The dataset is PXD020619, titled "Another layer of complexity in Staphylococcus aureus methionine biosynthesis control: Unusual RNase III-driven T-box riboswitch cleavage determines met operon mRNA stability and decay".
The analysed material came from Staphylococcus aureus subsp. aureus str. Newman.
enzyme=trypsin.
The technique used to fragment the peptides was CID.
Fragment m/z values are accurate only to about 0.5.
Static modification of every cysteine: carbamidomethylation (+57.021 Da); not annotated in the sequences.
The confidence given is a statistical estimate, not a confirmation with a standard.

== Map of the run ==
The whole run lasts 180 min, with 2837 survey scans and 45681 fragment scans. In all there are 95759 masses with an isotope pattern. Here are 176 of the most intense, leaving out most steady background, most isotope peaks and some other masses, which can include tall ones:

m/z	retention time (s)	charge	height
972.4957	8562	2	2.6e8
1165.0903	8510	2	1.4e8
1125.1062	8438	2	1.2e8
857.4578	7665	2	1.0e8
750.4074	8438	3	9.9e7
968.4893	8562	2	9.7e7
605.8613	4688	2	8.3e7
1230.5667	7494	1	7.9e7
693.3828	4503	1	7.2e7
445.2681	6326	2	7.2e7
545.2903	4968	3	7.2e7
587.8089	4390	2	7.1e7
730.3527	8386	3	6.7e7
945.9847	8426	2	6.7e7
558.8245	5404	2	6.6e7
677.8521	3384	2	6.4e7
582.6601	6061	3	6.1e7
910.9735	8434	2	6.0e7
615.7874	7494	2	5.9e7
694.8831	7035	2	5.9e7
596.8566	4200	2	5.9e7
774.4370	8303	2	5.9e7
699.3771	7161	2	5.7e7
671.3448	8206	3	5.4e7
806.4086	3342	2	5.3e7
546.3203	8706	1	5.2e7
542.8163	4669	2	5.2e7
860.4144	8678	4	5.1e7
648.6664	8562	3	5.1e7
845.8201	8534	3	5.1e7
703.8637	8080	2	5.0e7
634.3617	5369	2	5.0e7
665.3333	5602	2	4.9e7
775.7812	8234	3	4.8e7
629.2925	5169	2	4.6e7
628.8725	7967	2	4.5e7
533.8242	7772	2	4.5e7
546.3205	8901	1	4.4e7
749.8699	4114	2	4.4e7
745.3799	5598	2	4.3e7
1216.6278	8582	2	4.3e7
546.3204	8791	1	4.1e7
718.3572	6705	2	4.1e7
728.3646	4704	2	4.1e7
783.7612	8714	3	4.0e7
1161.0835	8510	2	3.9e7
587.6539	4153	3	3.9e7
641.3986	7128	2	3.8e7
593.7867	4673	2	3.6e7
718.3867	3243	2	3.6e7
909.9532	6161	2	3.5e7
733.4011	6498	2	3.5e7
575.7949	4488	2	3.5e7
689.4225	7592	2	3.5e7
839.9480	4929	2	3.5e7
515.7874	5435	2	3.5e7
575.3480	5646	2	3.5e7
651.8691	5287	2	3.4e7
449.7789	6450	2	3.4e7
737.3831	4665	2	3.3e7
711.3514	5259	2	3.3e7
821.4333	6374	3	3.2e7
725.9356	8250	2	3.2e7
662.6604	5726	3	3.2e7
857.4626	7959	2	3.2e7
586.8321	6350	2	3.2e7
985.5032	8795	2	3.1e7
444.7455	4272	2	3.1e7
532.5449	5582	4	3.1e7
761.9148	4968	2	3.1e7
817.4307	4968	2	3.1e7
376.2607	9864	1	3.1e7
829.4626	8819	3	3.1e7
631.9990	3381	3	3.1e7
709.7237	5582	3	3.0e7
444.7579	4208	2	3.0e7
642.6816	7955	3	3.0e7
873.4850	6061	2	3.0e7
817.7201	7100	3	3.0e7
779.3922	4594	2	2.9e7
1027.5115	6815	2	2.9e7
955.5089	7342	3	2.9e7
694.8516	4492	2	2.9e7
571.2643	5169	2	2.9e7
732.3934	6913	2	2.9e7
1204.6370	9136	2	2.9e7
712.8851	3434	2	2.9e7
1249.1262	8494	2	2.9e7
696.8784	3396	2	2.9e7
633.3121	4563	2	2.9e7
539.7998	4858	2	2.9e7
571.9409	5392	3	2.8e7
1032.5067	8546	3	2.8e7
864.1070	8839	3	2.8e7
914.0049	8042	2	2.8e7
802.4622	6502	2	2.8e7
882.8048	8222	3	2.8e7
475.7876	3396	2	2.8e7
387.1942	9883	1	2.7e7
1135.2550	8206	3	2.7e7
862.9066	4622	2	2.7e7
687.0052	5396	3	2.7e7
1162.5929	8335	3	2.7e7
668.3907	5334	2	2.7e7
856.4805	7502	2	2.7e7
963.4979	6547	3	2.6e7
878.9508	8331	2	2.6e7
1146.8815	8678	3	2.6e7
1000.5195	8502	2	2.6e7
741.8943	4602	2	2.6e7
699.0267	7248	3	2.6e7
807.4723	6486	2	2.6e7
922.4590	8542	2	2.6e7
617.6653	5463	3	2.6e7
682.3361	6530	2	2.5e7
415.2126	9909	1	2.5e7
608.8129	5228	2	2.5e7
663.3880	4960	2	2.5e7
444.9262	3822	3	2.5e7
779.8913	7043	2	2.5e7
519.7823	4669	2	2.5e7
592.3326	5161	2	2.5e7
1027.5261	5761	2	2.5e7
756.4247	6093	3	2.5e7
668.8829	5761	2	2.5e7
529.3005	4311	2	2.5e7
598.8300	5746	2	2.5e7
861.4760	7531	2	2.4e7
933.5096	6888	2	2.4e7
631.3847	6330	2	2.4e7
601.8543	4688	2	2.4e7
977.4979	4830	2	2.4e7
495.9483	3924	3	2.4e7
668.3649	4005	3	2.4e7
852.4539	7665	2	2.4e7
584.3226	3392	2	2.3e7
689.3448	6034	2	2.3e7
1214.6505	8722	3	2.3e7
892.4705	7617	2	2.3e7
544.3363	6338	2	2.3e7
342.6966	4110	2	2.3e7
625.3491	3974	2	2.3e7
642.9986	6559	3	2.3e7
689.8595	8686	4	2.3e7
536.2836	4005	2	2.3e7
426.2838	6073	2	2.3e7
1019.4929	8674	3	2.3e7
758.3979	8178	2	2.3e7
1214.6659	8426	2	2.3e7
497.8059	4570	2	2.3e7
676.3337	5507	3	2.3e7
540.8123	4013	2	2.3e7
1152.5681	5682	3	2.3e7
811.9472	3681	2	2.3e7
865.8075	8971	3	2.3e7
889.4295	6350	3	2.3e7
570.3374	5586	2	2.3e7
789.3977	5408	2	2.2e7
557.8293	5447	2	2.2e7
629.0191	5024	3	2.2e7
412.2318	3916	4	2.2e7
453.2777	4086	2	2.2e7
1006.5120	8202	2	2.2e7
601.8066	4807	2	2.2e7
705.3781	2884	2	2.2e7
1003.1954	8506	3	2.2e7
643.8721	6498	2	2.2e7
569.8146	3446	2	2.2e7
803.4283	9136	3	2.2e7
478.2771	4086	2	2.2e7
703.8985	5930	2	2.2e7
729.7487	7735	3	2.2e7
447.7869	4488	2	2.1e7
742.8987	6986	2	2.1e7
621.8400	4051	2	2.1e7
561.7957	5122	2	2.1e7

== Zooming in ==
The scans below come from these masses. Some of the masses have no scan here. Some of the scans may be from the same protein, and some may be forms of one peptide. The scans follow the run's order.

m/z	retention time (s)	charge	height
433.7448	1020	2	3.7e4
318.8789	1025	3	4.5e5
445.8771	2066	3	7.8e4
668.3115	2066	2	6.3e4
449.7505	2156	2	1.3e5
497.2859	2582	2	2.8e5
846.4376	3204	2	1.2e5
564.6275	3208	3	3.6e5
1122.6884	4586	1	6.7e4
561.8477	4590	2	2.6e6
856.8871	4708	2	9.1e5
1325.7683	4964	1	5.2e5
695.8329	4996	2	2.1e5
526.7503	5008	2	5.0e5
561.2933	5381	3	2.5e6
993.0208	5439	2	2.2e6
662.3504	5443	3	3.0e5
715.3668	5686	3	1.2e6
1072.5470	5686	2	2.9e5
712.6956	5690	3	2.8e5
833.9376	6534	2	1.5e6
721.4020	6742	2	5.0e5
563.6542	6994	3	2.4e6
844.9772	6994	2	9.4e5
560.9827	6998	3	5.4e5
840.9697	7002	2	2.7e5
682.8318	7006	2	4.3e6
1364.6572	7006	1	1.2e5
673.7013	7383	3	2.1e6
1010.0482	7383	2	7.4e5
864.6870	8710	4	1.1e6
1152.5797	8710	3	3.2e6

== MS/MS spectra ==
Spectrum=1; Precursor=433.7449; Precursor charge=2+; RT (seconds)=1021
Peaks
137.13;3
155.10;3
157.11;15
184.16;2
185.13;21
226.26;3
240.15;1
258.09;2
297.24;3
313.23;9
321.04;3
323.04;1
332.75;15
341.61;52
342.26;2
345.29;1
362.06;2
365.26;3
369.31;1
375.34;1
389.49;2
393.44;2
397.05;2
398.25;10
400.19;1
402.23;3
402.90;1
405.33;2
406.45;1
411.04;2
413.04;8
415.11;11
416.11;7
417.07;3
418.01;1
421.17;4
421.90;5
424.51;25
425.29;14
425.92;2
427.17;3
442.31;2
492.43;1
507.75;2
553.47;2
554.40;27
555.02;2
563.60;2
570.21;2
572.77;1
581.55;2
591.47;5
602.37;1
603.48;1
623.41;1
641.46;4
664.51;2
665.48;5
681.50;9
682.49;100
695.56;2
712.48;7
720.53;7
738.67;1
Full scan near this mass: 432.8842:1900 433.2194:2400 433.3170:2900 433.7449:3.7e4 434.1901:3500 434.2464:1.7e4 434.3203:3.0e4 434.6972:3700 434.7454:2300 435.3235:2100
Candidates, best first:
1. AIQEQAAK[Label:13C(6)15N(2)], 0.99
Source protein: Glutamate-1-semialdehyde 2,1-aminomutase 2 (hemL2, A6QI46)
Peak identities:
ion	m/z
y_1-H2O	137.13
y_1	155.10
a_2	157.11
b_2	185.13
y_2	226.26
y_3	297.24
b_3	313.23
y_6-H2O++	332.75
y_6++	341.61
y_7++	398.25
y_5	554.40
b_6	641.46
y_6-H2O	664.51
y_6-NH3	665.48
y_6	682.49
b_7	712.48

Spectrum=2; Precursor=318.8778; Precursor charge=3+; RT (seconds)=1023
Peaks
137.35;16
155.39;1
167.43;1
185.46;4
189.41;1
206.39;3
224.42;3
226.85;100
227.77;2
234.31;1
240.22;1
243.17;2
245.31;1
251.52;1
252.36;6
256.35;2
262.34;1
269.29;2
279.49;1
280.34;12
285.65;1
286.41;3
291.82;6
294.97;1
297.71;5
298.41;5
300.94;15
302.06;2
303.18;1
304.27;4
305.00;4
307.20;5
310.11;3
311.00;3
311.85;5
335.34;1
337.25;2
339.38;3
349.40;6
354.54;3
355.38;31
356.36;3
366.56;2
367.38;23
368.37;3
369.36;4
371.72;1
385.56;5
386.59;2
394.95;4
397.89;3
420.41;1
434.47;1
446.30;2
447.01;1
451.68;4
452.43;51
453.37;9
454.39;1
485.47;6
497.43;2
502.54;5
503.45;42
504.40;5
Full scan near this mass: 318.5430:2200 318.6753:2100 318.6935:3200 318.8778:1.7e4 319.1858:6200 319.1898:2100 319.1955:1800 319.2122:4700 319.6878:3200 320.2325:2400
Candidates, best first:
1. R[Label:13C(6)15N(4)]ISK[Label:13C(6)15N(2)]PGLR[Label:13C(6)15N(4)], 0.99
Source protein: Small ribosomal subunit protein uS8 (rpsH, A6QJ78)
Peak identities:
ion	m/z
y_4++	226.85
b_2	280.34
y_2	298.41
b_5++	300.94
a_3	339.38
b_3-H2O	349.40
y_3	355.38
y_3 13C	356.36
b_3	367.38
b_3 13C	368.37
y_4	452.43
y_4 13C	453.37
b_4	503.45
b_4 13C	504.40

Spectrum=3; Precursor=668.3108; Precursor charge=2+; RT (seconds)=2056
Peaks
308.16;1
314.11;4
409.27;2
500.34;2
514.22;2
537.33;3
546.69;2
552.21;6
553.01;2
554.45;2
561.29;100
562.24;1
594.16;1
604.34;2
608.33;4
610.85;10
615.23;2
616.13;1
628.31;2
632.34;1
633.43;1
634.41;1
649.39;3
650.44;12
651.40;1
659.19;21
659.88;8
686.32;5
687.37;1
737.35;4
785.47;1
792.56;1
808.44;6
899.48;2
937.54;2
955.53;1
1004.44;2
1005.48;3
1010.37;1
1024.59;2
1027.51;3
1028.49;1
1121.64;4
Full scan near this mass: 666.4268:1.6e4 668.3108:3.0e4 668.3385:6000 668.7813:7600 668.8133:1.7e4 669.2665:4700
Candidates, best first:
1. DVPSEAEAQSHR[Label:13C(6)15N(4)], 0.99
Source protein: Proline--tRNA ligase (proS, A6QGG3)
Peak identities:
ion	m/z
y_3	409.27
a_5	500.34
y_4	537.33
y_10++	561.29
y_5	608.33
y_11++	610.85
p-H2O++	659.19
y_6	737.35
y_7	808.44
a_9	899.48
y_8	937.54
y_10	1121.64

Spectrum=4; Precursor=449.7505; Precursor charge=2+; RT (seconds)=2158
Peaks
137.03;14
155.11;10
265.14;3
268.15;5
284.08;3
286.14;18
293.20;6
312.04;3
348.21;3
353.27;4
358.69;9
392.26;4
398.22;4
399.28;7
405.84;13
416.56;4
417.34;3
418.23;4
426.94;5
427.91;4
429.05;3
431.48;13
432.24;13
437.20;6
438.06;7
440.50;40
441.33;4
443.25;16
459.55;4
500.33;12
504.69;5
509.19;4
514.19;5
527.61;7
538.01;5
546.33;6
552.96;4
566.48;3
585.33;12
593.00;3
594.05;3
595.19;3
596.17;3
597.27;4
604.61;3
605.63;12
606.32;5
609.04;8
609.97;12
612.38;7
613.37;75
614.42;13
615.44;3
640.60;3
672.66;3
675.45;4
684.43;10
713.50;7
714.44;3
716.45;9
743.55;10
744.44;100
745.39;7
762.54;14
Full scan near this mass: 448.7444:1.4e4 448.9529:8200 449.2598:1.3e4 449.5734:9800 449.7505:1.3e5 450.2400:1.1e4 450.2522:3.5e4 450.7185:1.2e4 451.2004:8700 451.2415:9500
Candidates, best first:
1. GR[Label:13C(6)15N(4)]EFIMK[Label:13C(6)15N(2)], 0.99
Source protein: Proline--tRNA ligase (proS, A6QGG3)
Peak identities:
ion	m/z
y_1	155.11
y_2-H2O	268.15
y_2	286.14
b_3	353.27
y_3	399.28
p-H2O++	440.50
b_4	500.33
y_4	546.33
a_5	585.33
b_5	613.37
b_5 13C	614.42
y_5	675.45
a_6	716.45
b_6	744.44
b_6 13C	745.39

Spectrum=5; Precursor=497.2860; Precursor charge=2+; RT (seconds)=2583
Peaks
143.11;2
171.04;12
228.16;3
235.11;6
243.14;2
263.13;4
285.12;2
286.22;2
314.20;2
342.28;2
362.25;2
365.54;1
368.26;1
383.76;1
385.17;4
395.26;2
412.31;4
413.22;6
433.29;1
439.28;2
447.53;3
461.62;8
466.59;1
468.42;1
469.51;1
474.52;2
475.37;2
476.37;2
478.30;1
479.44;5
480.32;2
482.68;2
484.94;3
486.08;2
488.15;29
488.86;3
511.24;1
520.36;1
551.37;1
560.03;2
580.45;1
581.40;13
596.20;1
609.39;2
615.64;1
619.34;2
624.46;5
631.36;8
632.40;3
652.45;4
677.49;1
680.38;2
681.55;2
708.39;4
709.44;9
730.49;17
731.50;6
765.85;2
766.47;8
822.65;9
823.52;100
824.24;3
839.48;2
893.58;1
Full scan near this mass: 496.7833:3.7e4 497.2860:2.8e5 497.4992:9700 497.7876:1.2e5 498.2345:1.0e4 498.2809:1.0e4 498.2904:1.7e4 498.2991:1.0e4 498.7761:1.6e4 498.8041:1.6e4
Candidates, best first:
1. AVGGGAPVVMK[Label:13C(6)15N(2)], 0.99
Source protein: Glutamate-1-semialdehyde 2,1-aminomutase 2 (hemL2, A6QI46)
Peak identities:
ion	m/z
a_2	143.11
b_2	171.04
b_3	228.16
y_3	385.17
y_9++	412.31
b_6	413.22
y_10++	461.62
p-H2O++	488.15
y_5	581.40
b_8	609.39
y_6	652.45
a_9	680.38
b_9	708.39
y_7	709.44
y_8	766.47
y_9	823.52
b_10	839.48

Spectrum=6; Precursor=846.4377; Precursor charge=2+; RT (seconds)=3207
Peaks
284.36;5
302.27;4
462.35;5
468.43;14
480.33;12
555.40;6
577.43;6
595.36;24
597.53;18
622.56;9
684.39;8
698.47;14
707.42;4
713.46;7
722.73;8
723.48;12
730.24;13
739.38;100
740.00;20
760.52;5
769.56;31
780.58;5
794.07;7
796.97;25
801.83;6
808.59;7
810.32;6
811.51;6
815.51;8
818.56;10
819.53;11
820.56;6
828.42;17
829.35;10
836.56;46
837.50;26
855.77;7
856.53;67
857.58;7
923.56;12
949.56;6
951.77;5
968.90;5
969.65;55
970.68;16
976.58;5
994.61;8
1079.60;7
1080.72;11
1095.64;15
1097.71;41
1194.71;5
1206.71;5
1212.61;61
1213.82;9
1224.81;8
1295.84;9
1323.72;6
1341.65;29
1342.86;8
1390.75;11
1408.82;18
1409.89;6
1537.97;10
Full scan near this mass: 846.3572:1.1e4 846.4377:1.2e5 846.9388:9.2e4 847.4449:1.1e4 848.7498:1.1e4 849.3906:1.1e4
Candidates, best first:
1. VDK[Label:13C(6)15N(2)]EDQISATEAIEK[Label:13C(6)15N(2)], 0.99
Source protein: Uncharacterized protein SAV0385 (SAV0385, P60854)
Peak identities:
ion	m/z
y_2	284.36
b_4-H2O	462.35
y_4	468.43
b_4	480.33
b_5-H2O	577.43
b_5	595.36
y_5	597.53
y_6	698.47
b_6	723.48
y_13++	739.38
y_7	769.56
y_14++	796.97
a_7	808.59
b_7-H2O	818.56
b_7-NH3	819.53
b_7-NH3 13C	820.56
b_7	836.56
y_8	856.53
y_8 13C	857.58
b_8	923.56
y_9-H2O	951.77
y_9	969.65
y_9 13C	970.68
b_9-H2O	976.58
b_9	994.61
y_10-H2O	1079.60
y_10-NH3	1080.72
b_10	1095.64
y_10	1097.71
y_11-H2O	1194.71
b_11-H2O	1206.71
y_11	1212.61
b_11	1224.81
b_12	1295.84
y_12-H2O	1323.72
y_12	1341.65
b_13-H2O	1390.75
b_13	1408.82
b_13 13C	1409.89
b_14	1537.97

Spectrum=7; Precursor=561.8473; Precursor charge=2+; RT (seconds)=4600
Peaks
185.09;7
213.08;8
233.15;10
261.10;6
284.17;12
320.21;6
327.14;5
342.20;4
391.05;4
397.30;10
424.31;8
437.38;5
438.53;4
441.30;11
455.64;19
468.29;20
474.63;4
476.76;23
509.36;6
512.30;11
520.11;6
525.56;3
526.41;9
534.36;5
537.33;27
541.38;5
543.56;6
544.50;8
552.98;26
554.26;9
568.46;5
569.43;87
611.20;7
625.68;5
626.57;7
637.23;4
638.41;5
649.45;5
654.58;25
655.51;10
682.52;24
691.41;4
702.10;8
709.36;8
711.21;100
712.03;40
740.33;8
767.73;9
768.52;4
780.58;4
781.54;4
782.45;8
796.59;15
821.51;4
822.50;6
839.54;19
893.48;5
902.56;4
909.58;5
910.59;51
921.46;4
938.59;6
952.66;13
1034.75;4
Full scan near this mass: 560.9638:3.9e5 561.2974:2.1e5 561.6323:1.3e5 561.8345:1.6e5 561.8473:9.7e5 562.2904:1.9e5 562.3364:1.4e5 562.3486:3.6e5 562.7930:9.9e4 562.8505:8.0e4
Candidates, best first:
1. VLNNITAIVR[Label:13C(6)15N(4)], 0.99
Source protein: Proline--tRNA ligase (proS, A6QGG3)
Peak identities:
ion	m/z
y_1	185.09
b_2	213.08
y_2	284.17
b_3	327.14
y_3	397.30
b_4-NH3	424.31
b_4	441.30
y_4	468.29
y_9++	512.30
a_5	526.41
b_5-NH3	537.33
p-H2O++	552.98
b_5	554.26
y_5	569.43
b_6-NH3	638.41
y_6	682.52
b_7-NH3	709.36
y_7	796.59
b_8-H2O	821.51
b_8-NH3	822.50
b_8	839.54
y_8-NH3	893.48
y_8	910.59
b_9	938.59

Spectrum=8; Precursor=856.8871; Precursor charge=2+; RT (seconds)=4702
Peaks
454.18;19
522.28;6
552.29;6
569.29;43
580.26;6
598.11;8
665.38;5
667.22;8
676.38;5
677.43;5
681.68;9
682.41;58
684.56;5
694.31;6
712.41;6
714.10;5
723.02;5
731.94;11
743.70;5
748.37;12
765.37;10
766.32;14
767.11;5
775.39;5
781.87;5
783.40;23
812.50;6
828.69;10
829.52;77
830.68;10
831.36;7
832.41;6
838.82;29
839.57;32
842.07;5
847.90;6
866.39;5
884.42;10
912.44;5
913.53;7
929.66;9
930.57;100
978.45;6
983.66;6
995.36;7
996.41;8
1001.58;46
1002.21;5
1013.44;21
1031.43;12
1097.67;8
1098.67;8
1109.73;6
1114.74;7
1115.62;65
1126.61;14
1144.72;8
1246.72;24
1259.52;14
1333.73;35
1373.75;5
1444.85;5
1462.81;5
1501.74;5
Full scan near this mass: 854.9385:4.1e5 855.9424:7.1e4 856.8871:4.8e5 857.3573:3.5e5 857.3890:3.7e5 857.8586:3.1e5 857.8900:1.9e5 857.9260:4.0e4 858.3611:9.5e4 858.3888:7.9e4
Candidates, best first:
1. YSESMNATFLDNQGK[Label:13C(6)15N(2)], 0.99
Source protein: Proline--tRNA ligase (proS, A6QGG3)
Peak identities:
ion	m/z
y_4	454.18
y_5-NH3	552.29
y_5	569.29
b_5-H2O	580.26
b_5	598.11
y_6-NH3	665.38
y_6	682.41
b_6-H2O	694.31
b_6	712.41
y_13++	731.94
b_7-H2O	765.37
b_7-NH3	766.32
y_14++	775.39
b_7	783.40
y_7-NH3	812.50
y_7	829.52
y_7 13C	830.68
p-H2O++	847.90
b_8-H2O	866.39
b_8	884.42
y_8-H2O	912.44
y_8-NH3	913.53
y_8	930.57
y_9-H2O	983.66
y_9	1001.58
b_9-H2O	1013.44
b_9	1031.43
y_10-H2O	1097.67
y_10	1115.62
b_10-H2O	1126.61
y_11	1246.72
b_11	1259.52
y_12	1333.73
b_12	1373.75
y_13-H2O	1444.85
y_13	1462.81
b_13	1501.74

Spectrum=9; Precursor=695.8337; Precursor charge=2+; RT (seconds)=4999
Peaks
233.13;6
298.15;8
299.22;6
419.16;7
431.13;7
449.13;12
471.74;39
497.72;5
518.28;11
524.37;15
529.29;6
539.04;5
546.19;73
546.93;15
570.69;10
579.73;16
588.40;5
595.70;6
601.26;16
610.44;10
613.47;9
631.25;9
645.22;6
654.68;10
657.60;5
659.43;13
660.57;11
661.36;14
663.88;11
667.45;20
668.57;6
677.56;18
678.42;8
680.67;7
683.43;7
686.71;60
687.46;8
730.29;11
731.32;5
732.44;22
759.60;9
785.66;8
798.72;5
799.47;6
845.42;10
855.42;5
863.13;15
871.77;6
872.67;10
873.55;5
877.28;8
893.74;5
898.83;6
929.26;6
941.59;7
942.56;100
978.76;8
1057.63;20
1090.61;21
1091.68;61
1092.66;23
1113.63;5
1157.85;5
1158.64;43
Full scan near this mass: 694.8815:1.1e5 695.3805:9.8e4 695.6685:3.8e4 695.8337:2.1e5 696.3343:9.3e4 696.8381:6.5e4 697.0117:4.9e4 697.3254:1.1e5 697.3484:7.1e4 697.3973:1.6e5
Candidates, best first:
1. TMTDPIADM[Oxidation]LTR[Label:13C(6)15N(4)], 0.99
Source protein: Small ribosomal subunit protein uS8 (rpsH, A6QJ78)
Peak identities:
ion	m/z
b_2	233.13
b_4-H2O	431.13
b_4	449.13
y_8++	471.74
a_5	518.28
b_5 or y_4	546.19
b_6	659.43
y_5	661.36
p-H2O++	686.71
b_7	730.29
b_7 13C	731.32
y_6	732.44
b_8 or y_7	845.42
y_8	942.56
y_9	1057.63
y_10	1158.64

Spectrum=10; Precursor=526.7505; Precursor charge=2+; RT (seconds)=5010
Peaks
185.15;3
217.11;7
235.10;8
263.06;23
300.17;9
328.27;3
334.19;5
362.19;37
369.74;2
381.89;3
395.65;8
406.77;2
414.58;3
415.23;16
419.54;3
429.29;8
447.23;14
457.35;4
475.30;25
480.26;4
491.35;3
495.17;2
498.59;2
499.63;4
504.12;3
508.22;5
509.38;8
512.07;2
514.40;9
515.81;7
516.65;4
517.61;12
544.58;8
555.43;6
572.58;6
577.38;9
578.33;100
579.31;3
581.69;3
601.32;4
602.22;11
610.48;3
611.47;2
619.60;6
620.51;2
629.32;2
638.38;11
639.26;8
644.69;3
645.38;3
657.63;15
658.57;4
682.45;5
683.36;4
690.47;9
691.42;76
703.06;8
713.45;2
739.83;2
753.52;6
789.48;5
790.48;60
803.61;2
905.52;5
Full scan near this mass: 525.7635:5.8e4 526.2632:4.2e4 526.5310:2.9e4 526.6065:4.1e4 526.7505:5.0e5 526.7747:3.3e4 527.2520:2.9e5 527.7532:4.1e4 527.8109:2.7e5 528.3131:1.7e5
Candidates, best first:
1. FDVLYDDR[Label:13C(6)15N(4)], 0.99
Source protein: Proline--tRNA ligase (proS, A6QGG3)
Peak identities:
ion	m/z
y_1	185.15
a_2	235.10
b_2	263.06
y_2	300.17
a_3	334.19
b_3	362.19
y_6++	395.65
y_3	415.23
b_4-H2O	457.35
b_4	475.30
p-H2O++	517.61
y_4	578.33
y_4 13C	579.31
b_5	638.38
y_5	691.42
b_6	753.52
y_6	790.48
y_7	905.52

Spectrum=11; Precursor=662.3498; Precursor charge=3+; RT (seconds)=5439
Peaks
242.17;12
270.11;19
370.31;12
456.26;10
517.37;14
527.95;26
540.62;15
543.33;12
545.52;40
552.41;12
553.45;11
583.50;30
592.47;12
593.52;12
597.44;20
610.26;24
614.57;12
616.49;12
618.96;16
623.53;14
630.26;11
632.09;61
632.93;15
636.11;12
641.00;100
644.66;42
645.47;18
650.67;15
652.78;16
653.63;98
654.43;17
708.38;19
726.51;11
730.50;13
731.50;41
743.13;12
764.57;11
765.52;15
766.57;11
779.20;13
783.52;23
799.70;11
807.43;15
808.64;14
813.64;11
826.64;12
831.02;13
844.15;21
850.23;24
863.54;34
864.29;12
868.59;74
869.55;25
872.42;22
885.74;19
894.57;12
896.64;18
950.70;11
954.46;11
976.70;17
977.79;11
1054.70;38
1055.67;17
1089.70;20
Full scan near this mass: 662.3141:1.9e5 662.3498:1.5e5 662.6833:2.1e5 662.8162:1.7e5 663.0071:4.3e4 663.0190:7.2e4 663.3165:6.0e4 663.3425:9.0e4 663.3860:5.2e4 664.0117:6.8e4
Candidates, best first:
1. LQQLSNEYILGGVNSPSR[Label:13C(6)15N(4)], 0.99
Source protein: Glutamate-1-semialdehyde 2,1-aminomutase 2 (hemL2, A6QI46)
Peak identities:
ion	m/z
b_2	242.17
b_3	370.31
y_4	456.26
b_9++	545.52
b_5-H2O or y_5-H2O	552.41
y_7	726.51
b_14++ or y_8-H2O	765.52
y_8	783.52
b_7	813.64
y_16++	872.42
y_9	896.64
b_8	976.70
b_8 13C	977.79
b_9	1089.70

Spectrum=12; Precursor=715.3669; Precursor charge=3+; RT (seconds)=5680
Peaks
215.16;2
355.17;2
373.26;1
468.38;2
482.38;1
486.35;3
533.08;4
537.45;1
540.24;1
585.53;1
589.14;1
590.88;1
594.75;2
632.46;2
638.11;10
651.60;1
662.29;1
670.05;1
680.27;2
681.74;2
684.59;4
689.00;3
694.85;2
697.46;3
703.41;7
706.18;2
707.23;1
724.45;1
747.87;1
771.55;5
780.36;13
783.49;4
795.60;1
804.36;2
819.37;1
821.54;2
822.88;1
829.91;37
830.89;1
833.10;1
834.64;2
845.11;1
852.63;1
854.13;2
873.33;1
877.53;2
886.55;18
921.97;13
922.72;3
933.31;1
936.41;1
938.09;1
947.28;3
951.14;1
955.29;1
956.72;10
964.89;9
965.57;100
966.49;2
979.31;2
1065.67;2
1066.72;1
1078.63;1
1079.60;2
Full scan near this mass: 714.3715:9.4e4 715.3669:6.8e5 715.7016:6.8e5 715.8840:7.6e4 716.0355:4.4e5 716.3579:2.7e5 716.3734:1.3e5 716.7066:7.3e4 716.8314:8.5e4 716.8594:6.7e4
Candidates, best first:
1. TLSAIVEQNHDDNGIVWPK[Label:13C(6)15N(2)], 0.99
Source protein: Proline--tRNA ligase (proS, A6QGG3)
Peak identities:
ion	m/z
b_4-H2O	355.17
b_5-H2O	468.38
b_5	486.35
y_5-H2O	632.46
y_17-H2O+++	638.11
y_13-H2O++	771.55
y_13++	780.36
y_7	821.54
y_14++	829.91
b_16++	854.13
y_15-H2O++	877.53
y_15++	886.55
y_16++	921.97
b_17++	947.28
b_9 or y_17-H2O++	956.72
y_17++	965.57

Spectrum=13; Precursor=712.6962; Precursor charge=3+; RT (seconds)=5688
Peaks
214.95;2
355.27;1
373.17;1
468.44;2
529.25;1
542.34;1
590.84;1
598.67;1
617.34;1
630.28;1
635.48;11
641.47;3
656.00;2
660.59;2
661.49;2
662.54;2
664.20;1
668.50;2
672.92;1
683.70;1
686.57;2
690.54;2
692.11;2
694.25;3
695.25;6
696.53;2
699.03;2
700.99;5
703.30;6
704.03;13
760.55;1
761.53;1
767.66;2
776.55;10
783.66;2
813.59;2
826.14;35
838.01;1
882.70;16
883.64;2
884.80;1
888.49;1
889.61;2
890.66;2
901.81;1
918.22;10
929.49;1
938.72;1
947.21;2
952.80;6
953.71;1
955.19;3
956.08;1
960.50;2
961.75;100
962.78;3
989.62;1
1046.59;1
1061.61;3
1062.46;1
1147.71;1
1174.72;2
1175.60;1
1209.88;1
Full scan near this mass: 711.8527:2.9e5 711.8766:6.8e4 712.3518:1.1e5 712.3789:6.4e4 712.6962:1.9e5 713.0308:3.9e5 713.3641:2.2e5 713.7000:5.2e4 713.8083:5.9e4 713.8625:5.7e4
Compared with scan 12, this peptide measures about 8.01 Da lighter. Moved by the same mass, divided by the ion's charge: scan 12's y_13++ to 776.55, y_14++ to 826.14, y_15++ to 882.70, y_16++ to 918.22, y_17++ to 961.75.
Candidates, best first:
1. TLSAIVEQNHDDNGIVWPK, 0.99
Source protein: Proline--tRNA ligase (proS, A6QGG3)
Peak identities:
ion	m/z
b_5-H2O	468.44
y_17-H2O+++	635.48
y_17+++	641.47
b_7-H2O	696.53
y_13++	776.55
y_14++	826.14
y_15++	882.70
y_16++	918.22
y_17++	961.75

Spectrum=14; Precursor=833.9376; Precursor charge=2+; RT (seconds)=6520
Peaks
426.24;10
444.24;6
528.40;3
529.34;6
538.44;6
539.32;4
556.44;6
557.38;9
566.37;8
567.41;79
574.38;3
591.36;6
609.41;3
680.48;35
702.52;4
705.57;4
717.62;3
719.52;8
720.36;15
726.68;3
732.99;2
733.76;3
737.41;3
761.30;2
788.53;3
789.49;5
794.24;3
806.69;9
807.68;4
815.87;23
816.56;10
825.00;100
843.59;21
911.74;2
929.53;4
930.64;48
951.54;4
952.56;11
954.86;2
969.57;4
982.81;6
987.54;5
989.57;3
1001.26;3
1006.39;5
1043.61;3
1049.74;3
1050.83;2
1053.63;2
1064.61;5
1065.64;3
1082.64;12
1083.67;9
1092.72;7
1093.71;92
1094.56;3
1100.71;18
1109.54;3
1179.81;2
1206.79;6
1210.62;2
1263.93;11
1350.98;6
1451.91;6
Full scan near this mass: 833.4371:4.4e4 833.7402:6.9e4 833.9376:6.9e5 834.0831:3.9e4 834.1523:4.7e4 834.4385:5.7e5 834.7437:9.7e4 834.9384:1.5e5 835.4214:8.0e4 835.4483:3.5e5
Candidates, best first:
1. QSTSGIYSYLPLATR[Label:13C(6)15N(4)], 0.99
Source protein: Proline--tRNA ligase (proS, A6QGG3)
Peak identities:
ion	m/z
b_5-NH3	444.24
b_6-H2O	556.44
b_6-NH3	557.38
y_5	567.41
b_6	574.38
y_6	680.48
b_7-H2O	719.52
b_7-NH3	720.36
y_13++	726.68
b_7	737.41
p-H2O++	825.00
y_7	843.59
y_8	930.64
b_9-H2O	969.57
b_9	987.54
b_10-H2O	1082.64
b_10-H2O 13C	1083.67
y_9	1093.71
y_9 13C	1094.56
b_10	1100.71
b_11-H2O	1179.81
y_10	1206.79
y_11	1263.93
y_12	1350.98
y_13	1451.91

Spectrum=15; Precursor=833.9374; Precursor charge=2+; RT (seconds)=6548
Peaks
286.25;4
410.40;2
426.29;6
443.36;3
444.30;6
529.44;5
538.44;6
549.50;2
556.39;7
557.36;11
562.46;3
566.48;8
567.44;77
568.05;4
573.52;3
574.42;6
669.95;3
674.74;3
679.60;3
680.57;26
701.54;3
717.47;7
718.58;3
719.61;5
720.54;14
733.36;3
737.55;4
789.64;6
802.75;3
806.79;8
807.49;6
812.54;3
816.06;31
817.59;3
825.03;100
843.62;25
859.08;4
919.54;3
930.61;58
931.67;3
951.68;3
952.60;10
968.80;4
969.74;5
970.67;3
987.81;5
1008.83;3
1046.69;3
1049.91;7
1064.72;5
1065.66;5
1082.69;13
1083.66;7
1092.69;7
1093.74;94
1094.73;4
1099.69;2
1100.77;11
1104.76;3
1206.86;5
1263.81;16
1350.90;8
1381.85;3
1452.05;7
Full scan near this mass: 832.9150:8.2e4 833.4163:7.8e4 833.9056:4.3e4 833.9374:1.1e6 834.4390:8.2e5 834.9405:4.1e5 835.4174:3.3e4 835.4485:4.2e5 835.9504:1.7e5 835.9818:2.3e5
The same precursor as scan 14 and at about the same time. Shared peaks include that scan's y_6, y_7, y_8, y_9, y_10, y_11, y_12 and y_13.
Candidates, best first:
1. QSTSGIYSYLPLATR[Label:13C(6)15N(4)], 0.99
Source protein: Proline--tRNA ligase (proS, A6QGG3)
Peak identities:
ion	m/z
y_2	286.25
b_5-H2O	443.36
b_5-NH3	444.30
y_5-H2O	549.50
b_6-H2O	556.39
b_6-NH3	557.36
y_5	567.44
b_6	574.42
y_6	680.57
b_7-H2O	719.61
b_7-NH3	720.54
b_7	737.55
b_8-NH3	807.49
p-H2O++	825.03
y_7	843.62
y_8	930.61
y_8 13C	931.67
b_10-H2O	1082.69
y_9	1093.74
y_9 13C	1094.73
b_10	1100.77
y_10	1206.86
y_11	1263.81
y_12	1350.90
b_13	1381.85
y_13	1452.05

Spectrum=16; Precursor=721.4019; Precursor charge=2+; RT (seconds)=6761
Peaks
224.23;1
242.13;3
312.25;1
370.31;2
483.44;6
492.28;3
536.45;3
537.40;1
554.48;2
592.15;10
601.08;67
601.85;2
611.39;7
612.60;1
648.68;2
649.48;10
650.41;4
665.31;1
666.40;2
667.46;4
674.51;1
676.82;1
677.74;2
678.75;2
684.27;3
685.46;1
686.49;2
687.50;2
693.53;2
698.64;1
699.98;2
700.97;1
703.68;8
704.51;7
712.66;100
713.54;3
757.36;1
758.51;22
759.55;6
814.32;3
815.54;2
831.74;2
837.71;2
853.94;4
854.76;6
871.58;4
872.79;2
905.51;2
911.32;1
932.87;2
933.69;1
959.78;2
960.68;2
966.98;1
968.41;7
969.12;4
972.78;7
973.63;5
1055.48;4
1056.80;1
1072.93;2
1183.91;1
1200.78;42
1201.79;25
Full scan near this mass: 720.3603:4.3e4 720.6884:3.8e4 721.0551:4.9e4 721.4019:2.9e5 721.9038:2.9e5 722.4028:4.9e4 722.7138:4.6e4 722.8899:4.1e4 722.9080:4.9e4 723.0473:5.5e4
Candidates, best first:
1. QLPMTLFQIQSK[Label:13C(6)15N(2)], 0.99
Source protein: Proline--tRNA ligase (proS, A6QGG3)
Peak identities:
ion	m/z
y_3	370.31
y_4	483.44
b_5-NH3	554.48
y_10-H2O++	592.15
y_10++	601.08
y_5	611.39
b_6-NH3	667.46
b_6	684.27
b_6 13C	685.46
p-H2O++	712.66
y_6	758.51
y_6 13C	759.55
y_7	871.58
b_8	959.78
y_8	972.78
y_8 13C	973.63
y_10	1200.78
y_10 13C	1201.79

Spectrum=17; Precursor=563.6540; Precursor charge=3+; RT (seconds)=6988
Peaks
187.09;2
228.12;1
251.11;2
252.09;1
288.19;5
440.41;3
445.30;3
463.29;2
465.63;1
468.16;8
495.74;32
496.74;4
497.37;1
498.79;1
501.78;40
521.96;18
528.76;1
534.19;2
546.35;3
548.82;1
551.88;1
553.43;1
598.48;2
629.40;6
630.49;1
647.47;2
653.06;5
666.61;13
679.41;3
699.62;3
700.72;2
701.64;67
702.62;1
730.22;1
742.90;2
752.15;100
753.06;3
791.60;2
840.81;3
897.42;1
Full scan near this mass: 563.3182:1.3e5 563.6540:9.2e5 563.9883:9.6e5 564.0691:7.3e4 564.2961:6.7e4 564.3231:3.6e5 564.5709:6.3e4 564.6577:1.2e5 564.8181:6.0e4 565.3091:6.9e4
Candidates, best first:
1. SVTPFDLHLISINPK[Label:13C(6)15N(2)], 0.99
Source protein: Proline--tRNA ligase (proS, A6QGG3)
Peak identities:
ion	m/z
b_3	288.19
b_8-H2O++	440.41
y_12+++	468.16
y_13-H2O+++	495.74
y_13+++	501.78
y_9++	521.96
b_6-H2O	629.40
b_6-H2O 13C	630.49
y_11++	653.06
y_6	679.41
y_12++	701.64
y_13++	752.15

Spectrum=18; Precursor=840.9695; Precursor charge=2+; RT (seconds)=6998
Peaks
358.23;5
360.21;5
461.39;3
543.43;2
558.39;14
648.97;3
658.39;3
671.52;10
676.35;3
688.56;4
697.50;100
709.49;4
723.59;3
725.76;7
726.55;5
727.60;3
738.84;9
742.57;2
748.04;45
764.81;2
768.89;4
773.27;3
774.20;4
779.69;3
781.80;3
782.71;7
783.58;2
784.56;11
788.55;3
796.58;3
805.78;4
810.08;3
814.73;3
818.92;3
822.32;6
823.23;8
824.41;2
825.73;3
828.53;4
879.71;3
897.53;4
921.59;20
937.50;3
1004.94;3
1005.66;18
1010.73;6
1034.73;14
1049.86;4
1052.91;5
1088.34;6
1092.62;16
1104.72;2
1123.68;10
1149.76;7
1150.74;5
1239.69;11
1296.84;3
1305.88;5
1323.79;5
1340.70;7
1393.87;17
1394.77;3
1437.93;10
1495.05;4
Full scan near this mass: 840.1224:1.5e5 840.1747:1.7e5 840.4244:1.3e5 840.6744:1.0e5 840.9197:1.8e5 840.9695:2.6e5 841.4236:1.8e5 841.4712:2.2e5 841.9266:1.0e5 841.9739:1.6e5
Relative to scan 17, the neutral mass is about 8.02 Da lighter. Shifted by that mass, divided by the ion's charge: scan 17's y_6 to 671.52, y_11++ to 648.97, y_12++ to 697.50, y_13++ to 748.04.
Candidates, best first:
1. SVTPFDLHLISINPK, 0.99
Source protein: Proline--tRNA ligase (proS, A6QGG3)
Peak identities:
ion	m/z
y_3	358.23
y_8++	461.39
y_5	558.39
y_11++	648.97
y_6	671.52
y_12++	697.50
b_7-H2O	742.57
y_13++	748.04
y_7	784.56
b_8	897.53
y_8	921.59
b_9	1010.73
y_9	1034.73
b_10	1123.68
y_10	1149.76
y_10 13C	1150.74
y_11	1296.84
b_12-H2O	1305.88
b_12	1323.79
y_12	1393.87
y_12 13C	1394.77
b_13	1437.93
y_13	1495.05

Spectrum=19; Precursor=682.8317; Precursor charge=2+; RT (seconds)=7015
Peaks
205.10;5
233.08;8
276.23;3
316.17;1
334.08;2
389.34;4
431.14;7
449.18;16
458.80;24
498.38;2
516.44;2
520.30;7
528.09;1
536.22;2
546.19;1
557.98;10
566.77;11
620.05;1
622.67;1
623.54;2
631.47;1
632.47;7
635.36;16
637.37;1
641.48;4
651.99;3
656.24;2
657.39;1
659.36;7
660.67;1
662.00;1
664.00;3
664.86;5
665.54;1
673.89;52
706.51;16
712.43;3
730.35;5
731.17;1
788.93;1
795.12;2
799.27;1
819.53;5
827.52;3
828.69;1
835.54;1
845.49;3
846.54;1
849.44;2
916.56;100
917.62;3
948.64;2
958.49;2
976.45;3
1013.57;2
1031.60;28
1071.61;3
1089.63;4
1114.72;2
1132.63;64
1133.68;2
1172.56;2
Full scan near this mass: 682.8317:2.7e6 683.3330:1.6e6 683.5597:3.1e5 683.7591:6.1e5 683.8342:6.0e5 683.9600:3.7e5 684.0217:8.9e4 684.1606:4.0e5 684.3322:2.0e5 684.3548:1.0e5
Compared with scan 9, the neutral mass is about 26.00 Da lighter. Shared peaks include that scan's b_2, b_4, b_6 and b_7. Moved by the same mass, divided by the ion's charge: that scan's y_5 to 635.36, y_6 to 706.51, y_8 to 916.56, y_8++ to 458.80, y_9 to 1031.60.
Candidates, best first:
1. TMTDPIADMLTR, 0.99
Source protein: Small ribosomal subunit protein uS8 (rpsH, A6QJ78)
Peak identities:
ion	m/z
a_2	205.10
b_2	233.08
y_2	276.23
b_3	334.08
y_3	389.34
b_4-H2O	431.14
b_4	449.18
y_8++	458.80
y_9++	516.44
y_4	520.30
y_10-H2O++	557.98
y_10++	566.77
y_11++	632.47
y_5	635.36
b_6-H2O	641.48
b_6	659.36
p-H2O++	673.89
y_6	706.51
b_7-H2O	712.43
b_7	730.35
b_7 13C	731.17
y_7	819.53
b_8-H2O	827.52
b_8-H2O 13C	828.69
b_8	845.49
b_8 13C	846.54
y_8	916.56
y_8 13C	917.62
b_9-H2O	958.49
b_9	976.45
y_9	1031.60
b_10-H2O	1071.61
b_10	1089.63
y_10	1132.63
y_10 13C	1133.68

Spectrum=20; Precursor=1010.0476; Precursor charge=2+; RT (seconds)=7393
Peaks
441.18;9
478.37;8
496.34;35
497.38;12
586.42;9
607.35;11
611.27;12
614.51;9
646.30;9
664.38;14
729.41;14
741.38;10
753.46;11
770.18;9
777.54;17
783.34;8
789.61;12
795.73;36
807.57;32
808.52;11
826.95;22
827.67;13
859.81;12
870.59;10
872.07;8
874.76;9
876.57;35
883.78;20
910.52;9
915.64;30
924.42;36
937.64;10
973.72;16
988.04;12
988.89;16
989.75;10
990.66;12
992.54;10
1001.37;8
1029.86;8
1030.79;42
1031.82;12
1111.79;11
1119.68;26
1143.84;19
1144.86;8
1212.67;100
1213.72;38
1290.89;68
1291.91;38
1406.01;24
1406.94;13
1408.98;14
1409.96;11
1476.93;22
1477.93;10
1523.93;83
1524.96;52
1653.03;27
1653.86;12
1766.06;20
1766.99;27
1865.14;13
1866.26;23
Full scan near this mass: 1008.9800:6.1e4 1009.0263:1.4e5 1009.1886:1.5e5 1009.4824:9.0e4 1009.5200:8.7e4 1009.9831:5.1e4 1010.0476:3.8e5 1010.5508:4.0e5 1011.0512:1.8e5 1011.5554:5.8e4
Candidates, best first:
1. TAQELADFLGR[Label:13C(6)15N(4)]PVDEIVK[Label:13C(6)15N(2)], 0.99
Source protein: Proline--tRNA ligase (proS, A6QGG3)
Peak identities:
ion	m/z
y_4-H2O	478.37
y_4	496.34
y_4 13C	497.38
a_6	586.42
b_6	614.51
y_11++	646.30
b_7	729.41
y_7-H2O	789.61
y_14++	795.73
y_7	807.57
y_7 13C	808.52
b_8	876.57
b_16++	883.78
y_16++	924.42
y_8	973.72
p-H2O++	1001.37
y_9	1030.79
y_9 13C	1031.82
y_10	1143.84
y_10 13C	1144.86
b_11	1212.67
b_11 13C	1213.72
y_11	1290.89
y_11 13C	1291.91
y_12	1406.01
y_12 13C	1406.94
b_13	1408.98
b_13 13C	1409.96
y_13	1476.93
y_13 13C	1477.93
b_14	1523.93
b_14 13C	1524.96
b_15	1653.03
b_15 13C	1653.86
b_16	1766.06
b_16 13C	1766.99
b_17	1865.14

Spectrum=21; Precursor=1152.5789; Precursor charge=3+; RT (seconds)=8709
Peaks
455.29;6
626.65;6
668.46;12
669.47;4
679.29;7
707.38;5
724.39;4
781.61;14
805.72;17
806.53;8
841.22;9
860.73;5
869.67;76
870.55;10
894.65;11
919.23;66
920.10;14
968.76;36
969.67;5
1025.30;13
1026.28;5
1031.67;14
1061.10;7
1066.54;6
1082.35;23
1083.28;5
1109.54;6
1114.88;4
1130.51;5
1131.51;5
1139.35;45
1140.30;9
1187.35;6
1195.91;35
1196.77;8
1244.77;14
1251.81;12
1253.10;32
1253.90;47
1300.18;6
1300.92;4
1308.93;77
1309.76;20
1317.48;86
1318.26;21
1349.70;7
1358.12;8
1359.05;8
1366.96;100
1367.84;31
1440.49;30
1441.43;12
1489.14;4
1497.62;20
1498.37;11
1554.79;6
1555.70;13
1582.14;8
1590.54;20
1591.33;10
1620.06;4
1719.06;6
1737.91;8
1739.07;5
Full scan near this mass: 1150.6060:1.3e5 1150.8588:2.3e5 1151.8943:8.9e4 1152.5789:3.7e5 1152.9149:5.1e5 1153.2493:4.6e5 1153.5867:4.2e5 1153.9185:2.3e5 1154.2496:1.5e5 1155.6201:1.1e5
Candidates, best first:
1. IYADNFVQDLNNLVVGANEDGYHLINVNVGR[Label:13C(6)15N(4)], 0.99
Source protein: Proline--tRNA ligase (proS, A6QGG3)
Peak identities:
ion	m/z
y_4	455.29
y_11++	626.65
y_6	668.46
y_6 13C	669.47
b_6-NH3	707.38
b_6	724.39
y_7	781.61
y_14++	805.72
y_15++	841.22
y_16++	869.67
y_8	894.65
y_17++	919.23
y_18++	968.76
y_19++	1025.30
y_9	1031.67
b_9	1066.54
y_20++	1082.35
y_21++	1139.35
y_22++	1195.91
y_11	1251.81
y_23++	1253.10
y_24++	1317.48
y_12-NH3	1349.70
y_25-H2O++ or y_25-NH3++	1358.12
y_25++ or y_12	1366.96
y_26++	1440.49
y_27++	1497.62
y_28++	1554.79
y_29++	1590.54
b_14	1620.06
b_15	1719.06
y_16	1737.91
y_16 13C	1739.07

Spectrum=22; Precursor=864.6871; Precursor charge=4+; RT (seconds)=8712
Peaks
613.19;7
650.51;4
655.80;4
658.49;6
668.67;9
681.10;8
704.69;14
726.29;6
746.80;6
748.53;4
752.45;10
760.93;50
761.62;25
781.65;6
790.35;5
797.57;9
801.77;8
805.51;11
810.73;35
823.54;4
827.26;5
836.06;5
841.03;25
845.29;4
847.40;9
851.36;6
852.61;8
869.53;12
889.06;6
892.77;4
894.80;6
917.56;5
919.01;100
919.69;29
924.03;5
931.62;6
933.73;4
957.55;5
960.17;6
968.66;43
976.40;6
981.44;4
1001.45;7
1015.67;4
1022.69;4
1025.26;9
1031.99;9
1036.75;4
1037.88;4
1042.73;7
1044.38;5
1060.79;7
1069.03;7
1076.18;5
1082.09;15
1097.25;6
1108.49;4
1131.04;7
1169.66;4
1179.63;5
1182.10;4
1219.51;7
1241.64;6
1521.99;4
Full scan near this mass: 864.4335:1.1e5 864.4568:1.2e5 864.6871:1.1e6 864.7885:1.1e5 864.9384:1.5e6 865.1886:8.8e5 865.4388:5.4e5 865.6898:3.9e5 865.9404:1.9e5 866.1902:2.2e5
The same neutral mass as scan 21, in a different charge state and at about the same time. Shared peaks include that scan's y_6, y_7, y_15++, y_16++, y_17++, y_18++, y_19++ and y_20++.
Candidates, best first:
1. IYADNFVQDLNNLVVGANEDGYHLINVNVGR[Label:13C(6)15N(4)], 0.99
Source protein: Proline--tRNA ligase (proS, A6QGG3)
Peak identities:
ion	m/z
y_6	668.67
b_13++	760.93
y_7	781.65
y_22+++	797.57
y_14++ or b_7-H2O	805.51
b_14++	810.73
b_7	823.54
y_15++	841.03
y_16++	869.53
y_17++	919.01
b_17++	924.03
y_18++	968.66
y_19++	1025.26
y_20++	1082.09
b_10	1179.63

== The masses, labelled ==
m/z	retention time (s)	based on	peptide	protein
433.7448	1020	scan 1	AIQEQAAK[Label:13C(6)15N(2)]	hemL2
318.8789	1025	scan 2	R[Label:13C(6)15N(4)]ISK[Label:13C(6)15N(2)]PGLR[Label:13C(6)15N(4)]	rpsH
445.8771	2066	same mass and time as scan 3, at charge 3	DVPSEAEAQSHR[Label:13C(6)15N(4)]	proS
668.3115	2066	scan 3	DVPSEAEAQSHR[Label:13C(6)15N(4)]	proS
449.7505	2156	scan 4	GR[Label:13C(6)15N(4)]EFIMK[Label:13C(6)15N(2)]	proS
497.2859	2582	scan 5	AVGGGAPVVMK[Label:13C(6)15N(2)]	hemL2
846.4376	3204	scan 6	VDK[Label:13C(6)15N(2)]EDQISATEAIEK[Label:13C(6)15N(2)]	SAV0385
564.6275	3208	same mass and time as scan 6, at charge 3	VDK[Label:13C(6)15N(2)]EDQISATEAIEK[Label:13C(6)15N(2)]	SAV0385
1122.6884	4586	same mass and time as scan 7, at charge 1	VLNNITAIVR[Label:13C(6)15N(4)]	proS
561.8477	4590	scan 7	VLNNITAIVR[Label:13C(6)15N(4)]	proS
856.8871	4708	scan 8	YSESMNATFLDNQGK[Label:13C(6)15N(2)]	proS
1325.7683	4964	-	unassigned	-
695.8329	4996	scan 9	TMTDPIADM[Oxidation]LTR[Label:13C(6)15N(4)]	rpsH
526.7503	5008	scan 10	FDVLYDDR[Label:13C(6)15N(4)]	proS
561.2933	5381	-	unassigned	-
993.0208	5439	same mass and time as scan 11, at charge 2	LQQLSNEYILGGVNSPSR[Label:13C(6)15N(4)]	hemL2
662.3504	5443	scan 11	LQQLSNEYILGGVNSPSR[Label:13C(6)15N(4)]	hemL2
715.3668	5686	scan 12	TLSAIVEQNHDDNGIVWPK[Label:13C(6)15N(2)]	proS
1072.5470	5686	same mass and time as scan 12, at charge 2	TLSAIVEQNHDDNGIVWPK[Label:13C(6)15N(2)]	proS
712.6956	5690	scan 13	TLSAIVEQNHDDNGIVWPK	proS
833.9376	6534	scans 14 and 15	QSTSGIYSYLPLATR[Label:13C(6)15N(4)]	proS
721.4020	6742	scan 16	QLPMTLFQIQSK[Label:13C(6)15N(2)]	proS
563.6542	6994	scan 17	SVTPFDLHLISINPK[Label:13C(6)15N(2)]	proS
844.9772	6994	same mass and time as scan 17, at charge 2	SVTPFDLHLISINPK[Label:13C(6)15N(2)]	proS
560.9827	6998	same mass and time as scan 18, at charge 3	SVTPFDLHLISINPK	proS
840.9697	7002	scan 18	SVTPFDLHLISINPK	proS
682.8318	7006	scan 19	TMTDPIADMLTR	rpsH
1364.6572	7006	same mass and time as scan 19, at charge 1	TMTDPIADMLTR	rpsH
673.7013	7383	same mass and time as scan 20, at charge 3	TAQELADFLGR[Label:13C(6)15N(4)]PVDEIVK[Label:13C(6)15N(2)]	proS
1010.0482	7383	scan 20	TAQELADFLGR[Label:13C(6)15N(4)]PVDEIVK[Label:13C(6)15N(2)]	proS
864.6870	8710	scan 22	IYADNFVQDLNNLVVGANEDGYHLINVNVGR[Label:13C(6)15N(4)]	proS
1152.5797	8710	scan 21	IYADNFVQDLNNLVVGANEDGYHLINVNVGR[Label:13C(6)15N(4)]	proS

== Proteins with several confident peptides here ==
- Scans 1, 5 and 11: 3 peptides of Glutamate-1-semialdehyde 2,1-aminomutase 2 (hemL2, A6QI46). These scans cover residues 9-26, 30-40 and 77-84 of its 429 residues.
- Scans 2, 9 and 19: 2 peptides of Small ribosomal subunit protein uS8 (rpsH, A6QJ78). These scans cover residues 2-13 and 79-86 of its 132 residues.
- Scans 3, 4, 7, 8, 10, 12, 13, 14, 15, 16, 17, 18, 20, 21 and 22: 11 peptides of Proline--tRNA ligase (proS, A6QGG3). These scans cover residues 13-24, 34-58, 127-138, 152-158, 262-279, 343-373, 417-431, 447-480 and 499-506 of its 567 residues.